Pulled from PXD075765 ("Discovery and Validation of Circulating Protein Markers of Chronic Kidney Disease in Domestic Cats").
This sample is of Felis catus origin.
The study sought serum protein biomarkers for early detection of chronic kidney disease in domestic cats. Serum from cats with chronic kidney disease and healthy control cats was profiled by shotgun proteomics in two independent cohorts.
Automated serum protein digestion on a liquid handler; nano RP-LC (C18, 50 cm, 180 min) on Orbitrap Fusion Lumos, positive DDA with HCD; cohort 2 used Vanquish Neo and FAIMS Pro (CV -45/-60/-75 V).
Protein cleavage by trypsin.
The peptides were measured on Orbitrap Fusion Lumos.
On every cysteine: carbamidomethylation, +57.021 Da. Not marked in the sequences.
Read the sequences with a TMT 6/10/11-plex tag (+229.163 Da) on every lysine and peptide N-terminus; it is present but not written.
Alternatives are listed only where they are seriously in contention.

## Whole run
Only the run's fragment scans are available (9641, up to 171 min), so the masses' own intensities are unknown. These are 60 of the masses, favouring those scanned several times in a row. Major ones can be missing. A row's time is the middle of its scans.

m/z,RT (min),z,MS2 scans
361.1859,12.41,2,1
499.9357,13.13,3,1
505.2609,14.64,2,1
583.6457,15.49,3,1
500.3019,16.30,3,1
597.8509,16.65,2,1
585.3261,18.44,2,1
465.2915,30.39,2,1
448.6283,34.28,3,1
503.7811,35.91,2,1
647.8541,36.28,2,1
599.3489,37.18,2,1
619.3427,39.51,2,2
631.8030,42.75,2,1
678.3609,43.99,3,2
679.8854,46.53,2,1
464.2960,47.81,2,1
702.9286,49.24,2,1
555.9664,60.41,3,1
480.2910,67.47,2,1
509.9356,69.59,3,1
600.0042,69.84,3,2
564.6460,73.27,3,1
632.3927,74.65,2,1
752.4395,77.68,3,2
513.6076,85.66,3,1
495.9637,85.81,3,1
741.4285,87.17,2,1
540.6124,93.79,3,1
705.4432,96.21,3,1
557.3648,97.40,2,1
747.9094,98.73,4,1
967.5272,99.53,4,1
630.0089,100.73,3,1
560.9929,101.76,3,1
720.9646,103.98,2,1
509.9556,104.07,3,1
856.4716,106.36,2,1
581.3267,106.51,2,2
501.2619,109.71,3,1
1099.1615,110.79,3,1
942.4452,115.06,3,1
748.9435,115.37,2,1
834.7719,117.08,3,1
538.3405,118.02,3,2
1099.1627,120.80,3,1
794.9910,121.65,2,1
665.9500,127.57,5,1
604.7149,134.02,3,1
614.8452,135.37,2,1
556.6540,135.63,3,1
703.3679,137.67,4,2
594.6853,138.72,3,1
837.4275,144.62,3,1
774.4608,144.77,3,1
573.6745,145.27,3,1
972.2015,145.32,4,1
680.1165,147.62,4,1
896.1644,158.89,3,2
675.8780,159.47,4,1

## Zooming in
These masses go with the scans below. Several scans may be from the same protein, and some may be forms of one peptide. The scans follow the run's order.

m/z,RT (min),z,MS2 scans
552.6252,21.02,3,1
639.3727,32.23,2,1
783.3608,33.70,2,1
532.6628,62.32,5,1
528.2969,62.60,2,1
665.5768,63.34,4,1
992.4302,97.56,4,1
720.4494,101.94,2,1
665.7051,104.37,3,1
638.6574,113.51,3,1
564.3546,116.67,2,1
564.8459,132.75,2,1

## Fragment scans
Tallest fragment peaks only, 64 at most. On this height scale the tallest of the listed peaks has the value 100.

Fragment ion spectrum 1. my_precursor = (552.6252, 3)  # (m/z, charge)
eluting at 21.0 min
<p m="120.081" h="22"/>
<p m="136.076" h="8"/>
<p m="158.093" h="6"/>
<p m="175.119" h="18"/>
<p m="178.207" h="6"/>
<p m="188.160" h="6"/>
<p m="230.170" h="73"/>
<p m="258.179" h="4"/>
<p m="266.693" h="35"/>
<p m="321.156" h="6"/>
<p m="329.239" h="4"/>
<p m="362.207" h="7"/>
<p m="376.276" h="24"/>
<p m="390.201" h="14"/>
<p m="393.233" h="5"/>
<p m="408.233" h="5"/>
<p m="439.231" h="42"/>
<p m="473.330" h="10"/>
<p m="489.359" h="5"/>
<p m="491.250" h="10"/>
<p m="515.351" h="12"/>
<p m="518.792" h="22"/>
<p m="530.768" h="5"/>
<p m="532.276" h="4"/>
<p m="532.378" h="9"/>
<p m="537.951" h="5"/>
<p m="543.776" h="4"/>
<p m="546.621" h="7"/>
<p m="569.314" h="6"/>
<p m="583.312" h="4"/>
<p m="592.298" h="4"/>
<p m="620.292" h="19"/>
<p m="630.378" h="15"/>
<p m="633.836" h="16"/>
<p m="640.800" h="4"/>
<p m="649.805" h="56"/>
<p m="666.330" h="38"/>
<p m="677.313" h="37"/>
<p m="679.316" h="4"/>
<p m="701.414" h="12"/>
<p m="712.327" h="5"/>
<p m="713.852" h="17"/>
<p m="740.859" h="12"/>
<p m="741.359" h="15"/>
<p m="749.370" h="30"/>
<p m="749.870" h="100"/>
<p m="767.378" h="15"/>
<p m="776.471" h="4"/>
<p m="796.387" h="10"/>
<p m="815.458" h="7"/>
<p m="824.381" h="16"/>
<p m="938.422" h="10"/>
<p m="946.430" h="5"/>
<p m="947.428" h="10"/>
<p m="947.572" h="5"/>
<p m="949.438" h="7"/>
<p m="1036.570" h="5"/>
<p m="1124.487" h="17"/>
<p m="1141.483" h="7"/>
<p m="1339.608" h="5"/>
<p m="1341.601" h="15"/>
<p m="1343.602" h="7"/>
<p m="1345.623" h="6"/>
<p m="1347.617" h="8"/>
Call: CTEGFNADRK (confidence 0.99)
Protein: SMB domain-containing protein (VTN, A0ABI8A335)
Interpreted peaks: y(1) +K (376.276), y(2) +R (532.378), y(2)^2 (266.693), y(7) (1036.570), y(7)^2 (518.792), y(8)^2 +E (583.312), y(9)^2 +T (633.836), b(1) +C (390.201), b(2) +T (491.250), b(3) +E (620.292), b(4) +G (677.313), b(5) +F (824.381), b(6) +N (938.422), b(8) +AD (1124.487), b(9)^2 +R (640.800), y(2)-NH3 (515.351), y(2)-NH3^2 (258.179), y(3)-NH3 (630.378), y(4)-NH3 (701.414), y(5)-NH3 (815.458), y(5)-NH3^2 (408.233), a(1) (362.207), a(3) (592.298), a(5) (796.387), precursor-H2O^3 (546.621), imm(F) (120.081), intact tag (230.170)

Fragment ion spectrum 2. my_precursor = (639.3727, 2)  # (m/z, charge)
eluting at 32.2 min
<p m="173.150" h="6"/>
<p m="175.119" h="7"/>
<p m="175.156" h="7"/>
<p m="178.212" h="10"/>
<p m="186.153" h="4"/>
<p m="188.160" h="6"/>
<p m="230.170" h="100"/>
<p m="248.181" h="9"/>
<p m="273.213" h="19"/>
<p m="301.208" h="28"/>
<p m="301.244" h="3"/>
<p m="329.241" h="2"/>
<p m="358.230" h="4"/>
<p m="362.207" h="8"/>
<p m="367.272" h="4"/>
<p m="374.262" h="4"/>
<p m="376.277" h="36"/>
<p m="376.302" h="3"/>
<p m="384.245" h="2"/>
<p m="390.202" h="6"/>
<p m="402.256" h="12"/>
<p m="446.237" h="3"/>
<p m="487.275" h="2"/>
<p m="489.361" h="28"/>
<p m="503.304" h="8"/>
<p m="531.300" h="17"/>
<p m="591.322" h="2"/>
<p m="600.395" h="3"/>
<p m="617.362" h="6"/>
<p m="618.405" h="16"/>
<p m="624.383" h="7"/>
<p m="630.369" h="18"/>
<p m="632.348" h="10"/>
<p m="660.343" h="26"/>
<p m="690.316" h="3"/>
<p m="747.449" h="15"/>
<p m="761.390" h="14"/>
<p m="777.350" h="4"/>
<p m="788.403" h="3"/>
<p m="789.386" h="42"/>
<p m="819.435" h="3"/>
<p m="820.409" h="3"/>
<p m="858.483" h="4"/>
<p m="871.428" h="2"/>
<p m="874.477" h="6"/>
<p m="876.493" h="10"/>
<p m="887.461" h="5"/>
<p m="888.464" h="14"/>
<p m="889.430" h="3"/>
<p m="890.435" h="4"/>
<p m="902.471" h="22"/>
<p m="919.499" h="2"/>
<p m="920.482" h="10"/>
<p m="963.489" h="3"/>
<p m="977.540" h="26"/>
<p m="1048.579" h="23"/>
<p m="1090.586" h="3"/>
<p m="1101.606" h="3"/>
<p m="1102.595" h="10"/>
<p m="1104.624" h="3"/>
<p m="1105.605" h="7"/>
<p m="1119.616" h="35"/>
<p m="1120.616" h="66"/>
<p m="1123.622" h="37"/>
Call: ATEEQ[Deamidated]LK (confidence 0.99)
Protein: Albumin (ALB, P49064)
Interpreted peaks: y(1) +K (376.277), y(2) +L (489.361), y(3) +Q[Deamidated] (618.405), y(4) +E (747.449), y(5) +E (876.493), y(6) +T (977.540), b(1) +A (301.208), b(2) +T (402.256), b(3) +E (531.300), b(4) +E (660.343), b(5) +Q[Deamidated] (789.386), b(6) +L (902.471), y(3)-H2O (600.395), y(5)-H2O (858.483), b(2)-H2O (384.245), a(1) (273.213), a(2) (374.262), a(3) (503.304), a(4) (632.348), a(5) (761.390), a(6) (874.477), precursor-H2O^2 (630.369), intact tag (230.170)

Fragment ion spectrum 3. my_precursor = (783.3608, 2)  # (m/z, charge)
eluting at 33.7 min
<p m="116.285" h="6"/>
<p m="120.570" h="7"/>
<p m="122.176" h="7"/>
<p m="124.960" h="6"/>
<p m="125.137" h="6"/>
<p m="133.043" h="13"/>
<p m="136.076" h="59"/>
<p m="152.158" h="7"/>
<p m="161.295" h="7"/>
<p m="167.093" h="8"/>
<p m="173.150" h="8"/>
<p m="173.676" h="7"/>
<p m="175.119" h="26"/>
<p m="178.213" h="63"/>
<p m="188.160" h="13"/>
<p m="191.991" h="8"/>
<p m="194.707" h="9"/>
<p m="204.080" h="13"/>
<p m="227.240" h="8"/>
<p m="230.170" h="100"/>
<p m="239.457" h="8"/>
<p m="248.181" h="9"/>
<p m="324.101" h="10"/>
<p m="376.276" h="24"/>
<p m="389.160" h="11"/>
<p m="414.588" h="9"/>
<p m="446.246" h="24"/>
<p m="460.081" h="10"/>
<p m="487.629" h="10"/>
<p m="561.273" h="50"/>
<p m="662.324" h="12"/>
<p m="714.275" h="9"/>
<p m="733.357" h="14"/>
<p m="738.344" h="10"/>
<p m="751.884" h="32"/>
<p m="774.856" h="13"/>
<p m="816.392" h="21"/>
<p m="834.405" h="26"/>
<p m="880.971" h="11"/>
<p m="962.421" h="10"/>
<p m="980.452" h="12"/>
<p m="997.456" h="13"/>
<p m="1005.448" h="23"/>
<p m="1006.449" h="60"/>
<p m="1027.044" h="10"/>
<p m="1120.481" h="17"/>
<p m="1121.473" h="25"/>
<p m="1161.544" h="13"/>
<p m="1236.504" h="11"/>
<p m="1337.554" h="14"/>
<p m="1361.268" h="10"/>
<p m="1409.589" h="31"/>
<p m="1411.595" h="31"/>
Call: TDDTATYYCAR (confidence 0.95)
Protein: IgH variable region (A0A291NGY4)
Interpreted peaks: y(1) +R (175.119), y(8) (1005.448), y(9) +D (1120.481), b(2) +TD (446.246), b(3) +D (561.273), b(4) +T (662.324), b(5) +A (733.357), b(6) +T (834.405), y(3)-NH3 (389.160), b(6)-H2O (816.392), imm(C(cam)) (133.043), imm(Y) (136.076), intact tag (230.170)

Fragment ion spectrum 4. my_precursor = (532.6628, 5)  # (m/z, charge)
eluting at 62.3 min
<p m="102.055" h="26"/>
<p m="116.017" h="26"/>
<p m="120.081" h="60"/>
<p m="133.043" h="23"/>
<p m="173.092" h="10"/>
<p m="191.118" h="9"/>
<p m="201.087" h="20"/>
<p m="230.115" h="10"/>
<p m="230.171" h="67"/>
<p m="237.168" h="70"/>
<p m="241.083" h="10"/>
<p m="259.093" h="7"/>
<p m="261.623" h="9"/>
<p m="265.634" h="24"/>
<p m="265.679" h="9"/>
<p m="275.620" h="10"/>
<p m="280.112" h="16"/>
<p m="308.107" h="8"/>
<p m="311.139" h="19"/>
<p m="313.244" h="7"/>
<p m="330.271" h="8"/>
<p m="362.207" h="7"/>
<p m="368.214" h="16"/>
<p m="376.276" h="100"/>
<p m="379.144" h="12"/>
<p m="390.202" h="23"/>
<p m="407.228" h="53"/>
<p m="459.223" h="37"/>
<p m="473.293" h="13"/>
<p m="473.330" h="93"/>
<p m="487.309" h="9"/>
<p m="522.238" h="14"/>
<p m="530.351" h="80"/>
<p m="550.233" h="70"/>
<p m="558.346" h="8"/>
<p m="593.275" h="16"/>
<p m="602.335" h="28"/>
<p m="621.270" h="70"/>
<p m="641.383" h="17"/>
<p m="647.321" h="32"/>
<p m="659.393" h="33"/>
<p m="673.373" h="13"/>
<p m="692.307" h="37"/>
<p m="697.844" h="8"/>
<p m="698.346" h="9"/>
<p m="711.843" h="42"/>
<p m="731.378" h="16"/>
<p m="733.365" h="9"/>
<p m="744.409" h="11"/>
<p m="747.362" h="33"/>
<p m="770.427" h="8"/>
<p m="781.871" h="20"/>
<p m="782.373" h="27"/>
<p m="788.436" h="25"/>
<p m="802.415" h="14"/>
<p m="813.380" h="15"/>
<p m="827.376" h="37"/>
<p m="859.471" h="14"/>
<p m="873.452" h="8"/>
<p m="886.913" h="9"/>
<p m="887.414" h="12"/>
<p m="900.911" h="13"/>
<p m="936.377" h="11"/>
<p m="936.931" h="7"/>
Call: CCAAEDKEACFAEEGPK (confidence 0.99)
Protein: Albumin (ALB, P49064)
Interpreted peaks: y(1) +K (376.276), y(2) +P (473.330), y(2)^2 (237.168), y(3) +G (530.351), y(3)^2 (265.679), y(4) +E (659.393), y(5) +E (788.436), y(6) +A (859.471), b(1) +C (390.202), b(2) +C (550.233), b(3) +A (621.270), b(4) +A (692.307), b(6) +ED (936.377), b(7)^2 +K (647.321), b(8)^2 +E (711.843), b(9)^2 +A (747.362), b(10)^2 +C (827.376), b(11)^2 +F (900.911), y(4)-H2O (641.383), y(5)-H2O (770.427), a(1) (362.207), a(2) (522.238), a(3) (593.275), AE-CO internal (173.092), AE internal (201.087), EE-H2O internal (241.083), EE internal (259.093), CF-CO internal (280.112), CF internal (308.107), ACF internal (379.144), DK internal (473.293), KE internal (487.309), KEA internal (558.346), EDK internal (602.335), AEDK internal (673.373), EDKE internal (731.378), imm(E) (102.055), imm(F) (120.081), imm(C(cam)) (133.043), intact tag (230.171)

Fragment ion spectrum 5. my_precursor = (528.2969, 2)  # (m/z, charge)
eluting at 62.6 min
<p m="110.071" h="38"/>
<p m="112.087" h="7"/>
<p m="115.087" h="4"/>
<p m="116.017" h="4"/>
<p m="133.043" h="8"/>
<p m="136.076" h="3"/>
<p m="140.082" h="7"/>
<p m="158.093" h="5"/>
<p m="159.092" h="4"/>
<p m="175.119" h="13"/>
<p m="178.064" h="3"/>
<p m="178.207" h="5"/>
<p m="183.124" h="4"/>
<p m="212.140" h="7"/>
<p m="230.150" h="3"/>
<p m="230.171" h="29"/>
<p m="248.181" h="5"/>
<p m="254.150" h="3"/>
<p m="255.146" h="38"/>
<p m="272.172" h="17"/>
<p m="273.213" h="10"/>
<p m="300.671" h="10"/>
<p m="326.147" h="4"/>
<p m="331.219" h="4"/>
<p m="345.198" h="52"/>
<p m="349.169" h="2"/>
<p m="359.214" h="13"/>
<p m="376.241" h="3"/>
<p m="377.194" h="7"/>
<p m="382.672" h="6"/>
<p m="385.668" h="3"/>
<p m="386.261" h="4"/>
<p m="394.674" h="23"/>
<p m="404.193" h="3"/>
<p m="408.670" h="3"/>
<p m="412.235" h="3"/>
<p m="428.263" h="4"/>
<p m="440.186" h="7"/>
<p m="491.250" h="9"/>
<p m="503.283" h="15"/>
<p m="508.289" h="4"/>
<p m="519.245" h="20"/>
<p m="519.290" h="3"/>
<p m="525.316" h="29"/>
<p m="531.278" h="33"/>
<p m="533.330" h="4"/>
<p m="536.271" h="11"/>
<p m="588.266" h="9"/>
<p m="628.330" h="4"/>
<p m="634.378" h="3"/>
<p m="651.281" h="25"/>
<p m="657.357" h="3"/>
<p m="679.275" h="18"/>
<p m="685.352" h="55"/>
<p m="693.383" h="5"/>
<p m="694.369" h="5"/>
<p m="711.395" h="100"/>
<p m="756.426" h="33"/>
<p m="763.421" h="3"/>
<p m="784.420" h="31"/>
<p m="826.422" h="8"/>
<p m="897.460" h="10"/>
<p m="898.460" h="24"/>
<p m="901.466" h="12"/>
Call: DWPGVPR (confidence 0.99)
Protein: SMB domain-containing protein (VTN, A0ABI8A335)
Interpreted peaks: y(1) +R (175.119), y(2) +P (272.172), y(4) +GV (428.263), y(5) +P (525.316), y(6) +W (711.395), b(1) +D (345.198), b(2) +W (531.278), b(3) +P (628.330), b(4) +G (685.352), b(5) +V (784.420), y(1)-NH3 (158.093), y(2)-NH3 (255.146), y(5)-NH3 (508.289), y(6)-NH3 (694.369), a(2) (503.283), a(4) (657.357), a(5) (756.426), precursor-H2O^2 (519.290), PGV internal (254.150), imm(R-NH3) (112.087), imm(W) (159.092), intact tag (230.171)

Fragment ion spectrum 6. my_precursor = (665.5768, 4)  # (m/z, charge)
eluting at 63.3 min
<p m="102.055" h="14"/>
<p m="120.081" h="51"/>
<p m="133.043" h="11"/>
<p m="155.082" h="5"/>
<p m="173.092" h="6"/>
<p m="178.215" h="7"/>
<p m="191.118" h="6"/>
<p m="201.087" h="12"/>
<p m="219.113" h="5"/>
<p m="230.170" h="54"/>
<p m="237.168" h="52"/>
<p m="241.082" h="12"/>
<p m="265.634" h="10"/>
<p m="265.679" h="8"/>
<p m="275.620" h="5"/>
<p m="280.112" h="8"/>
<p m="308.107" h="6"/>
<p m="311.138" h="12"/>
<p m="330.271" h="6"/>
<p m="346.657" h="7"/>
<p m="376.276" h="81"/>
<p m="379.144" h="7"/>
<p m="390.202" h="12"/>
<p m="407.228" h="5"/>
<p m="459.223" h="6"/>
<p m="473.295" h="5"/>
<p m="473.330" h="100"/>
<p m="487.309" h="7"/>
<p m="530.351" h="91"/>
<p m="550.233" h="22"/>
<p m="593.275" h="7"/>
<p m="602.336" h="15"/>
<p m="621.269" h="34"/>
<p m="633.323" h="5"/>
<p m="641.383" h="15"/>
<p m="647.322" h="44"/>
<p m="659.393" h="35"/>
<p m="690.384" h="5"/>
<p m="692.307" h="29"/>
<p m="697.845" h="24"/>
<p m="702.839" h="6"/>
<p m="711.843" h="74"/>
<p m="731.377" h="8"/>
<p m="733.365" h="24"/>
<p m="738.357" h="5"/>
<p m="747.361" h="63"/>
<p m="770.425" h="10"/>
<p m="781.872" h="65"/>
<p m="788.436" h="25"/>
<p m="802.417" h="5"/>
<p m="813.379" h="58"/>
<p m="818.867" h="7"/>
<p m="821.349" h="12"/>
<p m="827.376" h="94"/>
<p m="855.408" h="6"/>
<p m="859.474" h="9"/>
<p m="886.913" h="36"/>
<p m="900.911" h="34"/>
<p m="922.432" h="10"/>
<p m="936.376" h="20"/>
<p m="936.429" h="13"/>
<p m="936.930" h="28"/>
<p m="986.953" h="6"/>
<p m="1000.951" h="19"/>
The same neutral mass as scan 4, in a different charge state. Shared peaks include scan 4's y(1), y(2), y(2)^2, y(3), y(3)^2, y(4), y(5) and y(6).
Call: CCAAEDKEACFAEEGPK (confidence 0.99)
Protein: Albumin (ALB, P49064)
Interpreted peaks: y(1) +K (376.276), y(2) +P (473.330), y(2)^2 (237.168), y(3) +G (530.351), y(3)^2 (265.679), y(4) +E (659.393), y(5) +E (788.436), y(6) +A (859.474), b(1) +C (390.202), b(2) +C (550.233), b(3) +A (621.269), b(4) +A (692.307), b(5) +E (821.349), b(6) +D (936.376), b(7)^2 +K (647.322), b(8)^2 +E (711.843), b(9)^2 +A (747.361), b(10)^2 +C (827.376), b(11)^2 +F (900.911), b(12)^2 +A (936.429), b(13)^2 +E (1000.951), y(4)-H2O (641.383), y(5)-H2O (770.425), b(8)-H2O^2 (702.839), b(9)-H2O^2 (738.357), b(10)-NH3^2 (818.867), a(3) (593.275), GP internal (155.082), AE-CO internal (173.092), FA-CO internal (191.118), AE internal (201.087), FA internal (219.113), CF-CO internal (280.112), CF internal (308.107), ACF internal (379.144), DK internal (473.295), KE internal (487.309), EDK internal (602.336), EDKE internal (731.377), imm(E) (102.055), imm(F) (120.081), imm(C(cam)) (133.043), intact tag (230.170), b(12)^2 iso1 (936.930)

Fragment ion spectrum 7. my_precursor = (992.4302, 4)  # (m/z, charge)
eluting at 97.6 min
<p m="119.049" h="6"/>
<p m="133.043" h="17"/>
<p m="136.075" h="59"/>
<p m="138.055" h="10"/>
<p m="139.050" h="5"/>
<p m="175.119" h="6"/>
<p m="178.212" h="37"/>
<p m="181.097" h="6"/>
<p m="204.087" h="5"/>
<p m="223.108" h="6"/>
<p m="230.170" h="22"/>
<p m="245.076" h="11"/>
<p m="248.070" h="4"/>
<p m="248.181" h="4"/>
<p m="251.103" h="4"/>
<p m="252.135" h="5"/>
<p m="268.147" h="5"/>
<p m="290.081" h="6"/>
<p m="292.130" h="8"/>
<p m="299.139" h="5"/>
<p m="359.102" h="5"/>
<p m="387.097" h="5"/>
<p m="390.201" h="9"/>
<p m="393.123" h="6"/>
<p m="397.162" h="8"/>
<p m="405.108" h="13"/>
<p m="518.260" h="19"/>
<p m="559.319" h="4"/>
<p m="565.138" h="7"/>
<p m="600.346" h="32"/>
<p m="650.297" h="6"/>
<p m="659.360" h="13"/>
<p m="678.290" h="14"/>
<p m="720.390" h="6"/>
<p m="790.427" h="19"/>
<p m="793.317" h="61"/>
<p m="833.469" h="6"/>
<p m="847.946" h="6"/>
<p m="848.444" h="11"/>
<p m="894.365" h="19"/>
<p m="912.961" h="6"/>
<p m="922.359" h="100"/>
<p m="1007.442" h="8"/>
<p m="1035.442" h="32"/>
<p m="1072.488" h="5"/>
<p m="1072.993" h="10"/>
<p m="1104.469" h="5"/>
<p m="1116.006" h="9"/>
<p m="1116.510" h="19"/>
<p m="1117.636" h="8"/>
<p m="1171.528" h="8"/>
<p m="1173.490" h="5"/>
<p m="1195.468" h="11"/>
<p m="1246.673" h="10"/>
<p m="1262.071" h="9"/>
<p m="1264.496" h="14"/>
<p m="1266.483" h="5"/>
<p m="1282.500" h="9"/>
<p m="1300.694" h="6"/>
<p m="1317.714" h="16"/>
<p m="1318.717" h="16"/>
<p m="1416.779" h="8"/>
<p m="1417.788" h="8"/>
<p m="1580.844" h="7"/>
Call: CQCDELCSYYQSCCEDYVAECKPQVTR (confidence 0.99)
Protein: SMB domain-containing protein (VTN, A0ABI8A335)
Interpreted peaks: y(1) +R (175.119), y(5) (600.346), y(7) +CK (1117.636), y(7)^2 (559.319), y(8) +E (1246.673), y(9) +A (1317.714), y(9)^2 (659.360), y(10) +V (1416.779), y(11)^2 +Y (790.427), y(12)^2 +D (847.946), y(15)^2 +CCE (1072.488), y(16)^2 +S (1116.006), b(1) +C (390.201), b(2) +Q (518.260), b(3) +C (678.290), b(4) +D (793.317), b(5) +E (922.359), b(6) +L (1035.442), b(7) +C (1195.468), b(8) +S (1282.500), y(9)-NH3 (1300.694), y(17)-NH3^2 (1171.528), b(8)-H2O (1264.496), a(3) (650.297), a(5) (894.365), a(6) (1007.442), SY-CO internal (223.108), DE internal (245.076), CS internal (248.070), SY internal (251.103), CE internal (290.081), YQ internal (292.130), CDE-H2O internal (387.097), CDE internal (405.108), CCED internal (565.138), imm(C(cam)) (133.043), imm(Y) (136.075), intact tag (230.170), y(12)^2 iso1 (848.444), y(15)^2 iso1 (1072.993), y(16)^2 iso1 (1116.510), y(9) iso1 (1318.717), y(10) iso1 (1417.788)

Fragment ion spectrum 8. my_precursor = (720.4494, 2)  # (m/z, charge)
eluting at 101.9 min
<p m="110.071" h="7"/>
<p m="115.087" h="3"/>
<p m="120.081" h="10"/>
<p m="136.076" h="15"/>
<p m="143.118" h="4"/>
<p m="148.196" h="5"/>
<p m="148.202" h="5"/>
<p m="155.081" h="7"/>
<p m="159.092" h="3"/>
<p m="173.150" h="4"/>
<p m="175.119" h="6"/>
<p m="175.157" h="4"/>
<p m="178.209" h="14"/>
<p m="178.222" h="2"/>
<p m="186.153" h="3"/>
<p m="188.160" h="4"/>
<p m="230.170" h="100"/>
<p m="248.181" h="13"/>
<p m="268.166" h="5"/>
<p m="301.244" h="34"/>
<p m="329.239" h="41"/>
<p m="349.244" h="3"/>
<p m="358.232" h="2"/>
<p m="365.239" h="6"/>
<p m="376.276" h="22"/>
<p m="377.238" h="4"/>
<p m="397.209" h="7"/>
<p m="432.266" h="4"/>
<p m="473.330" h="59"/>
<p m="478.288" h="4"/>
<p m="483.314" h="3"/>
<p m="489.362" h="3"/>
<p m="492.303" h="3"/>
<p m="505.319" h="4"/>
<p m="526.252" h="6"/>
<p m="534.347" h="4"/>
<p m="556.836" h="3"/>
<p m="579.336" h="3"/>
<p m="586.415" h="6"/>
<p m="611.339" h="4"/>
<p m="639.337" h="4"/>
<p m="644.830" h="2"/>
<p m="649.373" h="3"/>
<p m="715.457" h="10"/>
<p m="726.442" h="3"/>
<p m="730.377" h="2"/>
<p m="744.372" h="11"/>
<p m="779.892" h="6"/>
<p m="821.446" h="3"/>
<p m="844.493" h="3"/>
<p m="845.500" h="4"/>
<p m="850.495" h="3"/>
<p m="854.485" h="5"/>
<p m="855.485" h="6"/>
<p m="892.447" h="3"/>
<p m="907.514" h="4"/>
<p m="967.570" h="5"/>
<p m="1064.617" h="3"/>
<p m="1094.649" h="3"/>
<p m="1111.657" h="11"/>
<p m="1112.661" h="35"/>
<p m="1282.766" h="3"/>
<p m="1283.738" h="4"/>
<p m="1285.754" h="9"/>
Call: VPGLEELPK (confidence 0.99)
Protein: Monocyte differentiation antigen CD14 (CD14, A0ABI8A484)
Interpreted peaks: y(1) +K (376.276), y(2) +P (473.330), y(3) +L (586.415), y(4) +E (715.457), y(4)^2 (358.232), y(5) +E (844.493), y(8) +PGL (1111.657), b(1) +V (329.239), b(3) +PG (483.314), b(6) +LEE (854.485), b(7) +L (967.570), b(8) +P (1064.617), a(1) (301.244), PGL internal (268.166), PGLE internal (397.209), PGLEE internal (526.252), PGLEEL internal (639.337), intact tag (230.170)

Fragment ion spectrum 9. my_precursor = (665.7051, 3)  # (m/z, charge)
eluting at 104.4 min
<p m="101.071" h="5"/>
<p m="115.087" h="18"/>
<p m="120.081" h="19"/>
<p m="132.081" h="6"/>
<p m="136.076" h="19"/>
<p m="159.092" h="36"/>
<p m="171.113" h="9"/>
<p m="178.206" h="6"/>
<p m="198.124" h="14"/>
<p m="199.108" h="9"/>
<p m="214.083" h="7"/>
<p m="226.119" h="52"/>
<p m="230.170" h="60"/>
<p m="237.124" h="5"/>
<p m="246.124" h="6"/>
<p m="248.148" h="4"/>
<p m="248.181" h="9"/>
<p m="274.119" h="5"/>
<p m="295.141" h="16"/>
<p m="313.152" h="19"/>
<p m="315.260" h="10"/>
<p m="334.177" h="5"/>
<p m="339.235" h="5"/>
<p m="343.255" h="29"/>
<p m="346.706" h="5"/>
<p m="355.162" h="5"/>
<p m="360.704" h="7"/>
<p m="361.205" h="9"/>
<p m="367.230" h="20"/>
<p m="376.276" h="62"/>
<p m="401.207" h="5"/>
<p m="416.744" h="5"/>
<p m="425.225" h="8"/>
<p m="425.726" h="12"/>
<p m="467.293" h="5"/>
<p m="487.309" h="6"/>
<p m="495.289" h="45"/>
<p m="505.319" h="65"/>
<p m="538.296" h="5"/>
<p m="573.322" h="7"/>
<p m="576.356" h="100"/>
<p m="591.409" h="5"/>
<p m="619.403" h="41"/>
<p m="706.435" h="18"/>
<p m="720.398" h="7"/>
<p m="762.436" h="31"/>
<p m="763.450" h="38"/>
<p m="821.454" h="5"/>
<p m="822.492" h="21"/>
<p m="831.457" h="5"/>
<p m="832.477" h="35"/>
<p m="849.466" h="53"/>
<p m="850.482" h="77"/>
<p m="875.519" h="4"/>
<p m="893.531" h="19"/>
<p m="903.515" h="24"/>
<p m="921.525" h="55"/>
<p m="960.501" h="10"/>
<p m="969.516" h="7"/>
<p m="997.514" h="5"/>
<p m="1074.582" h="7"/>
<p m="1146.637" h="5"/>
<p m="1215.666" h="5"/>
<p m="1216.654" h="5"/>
Call: IYISGSAPQSWAEK (confidence 0.99)
Protein: SMB domain-containing protein (VTN, A0ABI8A335)
Interpreted peaks: y(1) +K (376.276), y(2) +E (505.319), y(3) +A (576.356), y(4) +W (762.436), y(5) +S (849.466), y(7) +PQ (1074.582), b(1) +I (343.255), b(3) +YI (619.403), b(4) +S (706.435), b(5) +G (763.450), b(6) +S (850.482), b(7) +A (921.525), b(9) +PQ (1146.637), y(2)-H2O (487.309), y(5)-H2O (831.457), y(6)-NH3 (960.501), b(6)-H2O (832.477), b(7)-H2O (903.515), b(10)-H2O (1215.666), b(10)-NH3 (1216.654), a(1) (315.260), a(3) (591.409), a(6) (822.492), a(7) (893.531), PQ-CO internal (198.124), PQ internal (226.119), SW-CO internal (246.124), SW internal (274.119), PQS-H2O internal (295.141), PQS internal (313.152), imm(Q) (101.071), imm(Y) (136.076), imm(W) (159.092), intact tag (230.170)

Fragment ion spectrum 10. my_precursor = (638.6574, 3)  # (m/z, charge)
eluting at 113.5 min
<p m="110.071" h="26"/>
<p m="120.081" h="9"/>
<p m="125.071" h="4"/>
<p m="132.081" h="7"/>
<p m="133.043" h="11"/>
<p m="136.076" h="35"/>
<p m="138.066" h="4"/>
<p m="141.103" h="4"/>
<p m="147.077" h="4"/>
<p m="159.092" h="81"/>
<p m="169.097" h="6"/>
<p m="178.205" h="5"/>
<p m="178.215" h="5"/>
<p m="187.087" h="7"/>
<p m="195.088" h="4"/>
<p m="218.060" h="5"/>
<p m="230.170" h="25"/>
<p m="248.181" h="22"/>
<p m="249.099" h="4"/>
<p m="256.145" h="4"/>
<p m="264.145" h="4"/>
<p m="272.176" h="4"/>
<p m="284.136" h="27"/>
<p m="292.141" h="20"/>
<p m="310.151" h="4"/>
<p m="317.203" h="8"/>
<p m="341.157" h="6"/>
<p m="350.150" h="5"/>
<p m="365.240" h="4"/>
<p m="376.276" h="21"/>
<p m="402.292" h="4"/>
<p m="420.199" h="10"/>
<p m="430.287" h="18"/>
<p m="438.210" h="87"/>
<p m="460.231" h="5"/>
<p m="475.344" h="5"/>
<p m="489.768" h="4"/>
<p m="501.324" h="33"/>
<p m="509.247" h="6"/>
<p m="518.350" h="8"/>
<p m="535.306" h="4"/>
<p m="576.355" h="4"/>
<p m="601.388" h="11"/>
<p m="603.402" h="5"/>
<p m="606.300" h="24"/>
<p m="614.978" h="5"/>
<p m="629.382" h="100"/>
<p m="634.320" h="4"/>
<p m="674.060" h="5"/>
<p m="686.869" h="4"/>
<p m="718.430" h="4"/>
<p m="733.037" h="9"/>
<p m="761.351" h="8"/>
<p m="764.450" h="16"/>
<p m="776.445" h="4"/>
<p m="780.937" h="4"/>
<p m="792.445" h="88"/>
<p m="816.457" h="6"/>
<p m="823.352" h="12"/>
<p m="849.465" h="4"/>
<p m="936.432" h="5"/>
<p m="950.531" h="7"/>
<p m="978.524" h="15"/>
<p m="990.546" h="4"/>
Call: SIAQYWLGCPAPGHQ (confidence 0.99)
Protein: SMB domain-containing protein (VTN, A0ABI8A335)
Interpreted peaks: y(1) +Q (147.077), y(2) +H (284.136), y(3) +G (341.157), y(4) +P (438.210), y(5) +A (509.247), y(6) +P (606.300), y(8) +GC (823.352), y(9) +L (936.432), b(1) +S (317.203), b(2) +I (430.287), b(3) +A (501.324), b(4) +Q (629.382), b(5) +Y (792.445), b(6) +W (978.524), y(4)-H2O (420.199), a(2) (402.292), a(4) (601.388), a(5) (764.450), a(6) (950.531), PA-CO internal (141.103), PA internal (169.097), GH internal (195.088), GC internal (218.060), PGH internal (292.141), YW internal (350.150), PAPGH internal (460.231), imm(H) (110.071), imm(C(cam)) (133.043), imm(Y) (136.076), imm(W) (159.092), intact tag (230.170)

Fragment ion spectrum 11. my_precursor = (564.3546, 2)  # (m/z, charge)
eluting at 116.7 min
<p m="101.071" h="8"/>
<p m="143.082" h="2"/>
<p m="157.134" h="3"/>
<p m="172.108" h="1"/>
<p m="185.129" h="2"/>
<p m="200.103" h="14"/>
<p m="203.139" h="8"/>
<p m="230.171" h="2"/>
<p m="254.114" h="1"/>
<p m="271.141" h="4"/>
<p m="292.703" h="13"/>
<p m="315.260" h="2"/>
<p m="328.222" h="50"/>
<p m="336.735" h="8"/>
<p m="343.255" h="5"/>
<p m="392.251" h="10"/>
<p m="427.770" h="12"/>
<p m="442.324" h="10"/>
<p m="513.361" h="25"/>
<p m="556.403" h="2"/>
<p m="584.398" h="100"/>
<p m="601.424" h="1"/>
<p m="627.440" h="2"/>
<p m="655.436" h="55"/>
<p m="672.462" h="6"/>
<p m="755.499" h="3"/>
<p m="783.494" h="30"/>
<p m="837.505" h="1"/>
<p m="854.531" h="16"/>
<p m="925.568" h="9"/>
Call: LVAAAQAALA (confidence 0.99)
Protein: Albumin (ALB, P49064)
Interpreted peaks: y(2) +LA (203.139), b(1) +L (343.255), b(2) +V (442.324), b(3) +A (513.361), b(4) +A (584.398), b(5) +A (655.436), b(6) +Q (783.494), b(7) +A (854.531), b(8) +A (925.568), y(2)-H2O (185.129), b(7)-NH3 (837.505), a(1) (315.260), a(4) (556.403), a(5) (627.440), a(6) (755.499), AA internal (143.082), AQ-CO internal (172.108), AQ internal (200.103), AAQ internal (271.141), imm(Q) (101.071), intact tag (230.171)

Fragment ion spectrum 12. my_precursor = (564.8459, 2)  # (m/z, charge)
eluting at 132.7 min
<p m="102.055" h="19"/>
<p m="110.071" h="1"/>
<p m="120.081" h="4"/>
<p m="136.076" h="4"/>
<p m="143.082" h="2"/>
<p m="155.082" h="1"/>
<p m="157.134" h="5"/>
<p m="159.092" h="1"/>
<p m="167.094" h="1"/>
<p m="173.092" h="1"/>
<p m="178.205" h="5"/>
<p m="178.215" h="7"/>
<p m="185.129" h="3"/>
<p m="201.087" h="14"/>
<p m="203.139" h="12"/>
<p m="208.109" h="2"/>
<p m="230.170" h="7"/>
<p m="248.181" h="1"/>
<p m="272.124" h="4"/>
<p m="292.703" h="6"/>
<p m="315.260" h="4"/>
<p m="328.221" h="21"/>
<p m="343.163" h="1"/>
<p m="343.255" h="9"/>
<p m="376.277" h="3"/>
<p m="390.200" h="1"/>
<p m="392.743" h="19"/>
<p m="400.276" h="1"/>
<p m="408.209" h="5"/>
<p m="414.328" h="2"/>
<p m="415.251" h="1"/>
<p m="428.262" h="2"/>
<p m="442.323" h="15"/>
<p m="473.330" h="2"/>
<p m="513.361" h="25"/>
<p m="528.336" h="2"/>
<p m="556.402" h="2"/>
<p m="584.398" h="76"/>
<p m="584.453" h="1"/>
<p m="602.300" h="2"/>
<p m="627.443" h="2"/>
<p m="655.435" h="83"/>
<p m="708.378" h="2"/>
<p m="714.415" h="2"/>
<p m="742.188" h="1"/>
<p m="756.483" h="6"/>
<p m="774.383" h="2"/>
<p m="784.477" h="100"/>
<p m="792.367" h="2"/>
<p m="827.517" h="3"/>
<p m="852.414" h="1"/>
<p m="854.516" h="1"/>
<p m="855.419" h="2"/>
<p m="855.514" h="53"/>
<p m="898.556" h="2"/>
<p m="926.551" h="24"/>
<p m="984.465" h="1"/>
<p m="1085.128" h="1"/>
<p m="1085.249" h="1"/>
Against scan 11, this peptide measures about 0.98 Da heavier. Shared peaks include that scan's b(1), b(2), b(3), b(4), b(5) and y(2). Shifted by that mass: that scan's b(6) to 784.477, b(7) to 855.514, b(8) to 926.551.
Call: LVAAAQ[Deamidated]AALA (confidence 0.99)
Protein: Albumin (ALB, P49064)
Interpreted peaks: y(2) +LA (203.139), b(1) +L (343.255), b(2) +V (442.323), b(3) +A (513.361), b(4) +A (584.398), b(5) +A (655.435), b(6) +Q[Deamidated] (784.477), b(7) +A (855.514), b(8) +A (926.551), y(2)-H2O (185.129), a(1) (315.260), a(2) (414.328), a(4) (556.402), a(5) (627.443), a(6) (756.483), a(7) (827.517), a(8) (898.556), AA internal (143.082), AQ[Deamidated]-CO internal (173.092), AQ[Deamidated] internal (201.087), AAQ[Deamidated] internal (272.124), AAAQ[Deamidated] internal (343.163), intact tag (230.170)

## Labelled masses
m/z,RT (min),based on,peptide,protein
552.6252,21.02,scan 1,CTEGFNADRK,VTN
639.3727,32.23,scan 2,ATEEQ[Deamidated]LK,ALB
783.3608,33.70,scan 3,TDDTATYYCAR,IgH variable region (A0A291NGY4)
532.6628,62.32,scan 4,CCAAEDKEACFAEEGPK,ALB
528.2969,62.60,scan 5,DWPGVPR,VTN
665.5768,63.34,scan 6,CCAAEDKEACFAEEGPK,ALB
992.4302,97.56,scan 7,CQCDELCSYYQSCCEDYVAECKPQVTR,VTN
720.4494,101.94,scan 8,VPGLEELPK,CD14
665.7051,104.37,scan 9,IYISGSAPQSWAEK,VTN
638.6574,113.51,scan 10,SIAQYWLGCPAPGHQ,VTN
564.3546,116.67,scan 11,LVAAAQAALA,ALB
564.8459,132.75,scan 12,LVAAAQ[Deamidated]AALA,ALB

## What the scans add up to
- Scans 1, 5, 7, 9 and 10: 5 peptides of SMB domain-containing protein (VTN, A0ABI8A335). These scans cover residues 28-64, 329-335, 345-358 and 454-468 of its 468 residues.
- Scans 2, 4, 6, 11 and 12: 3 peptides of Albumin (ALB, P49064). These scans cover residues 563-569 and 582-608 of its 608 residues.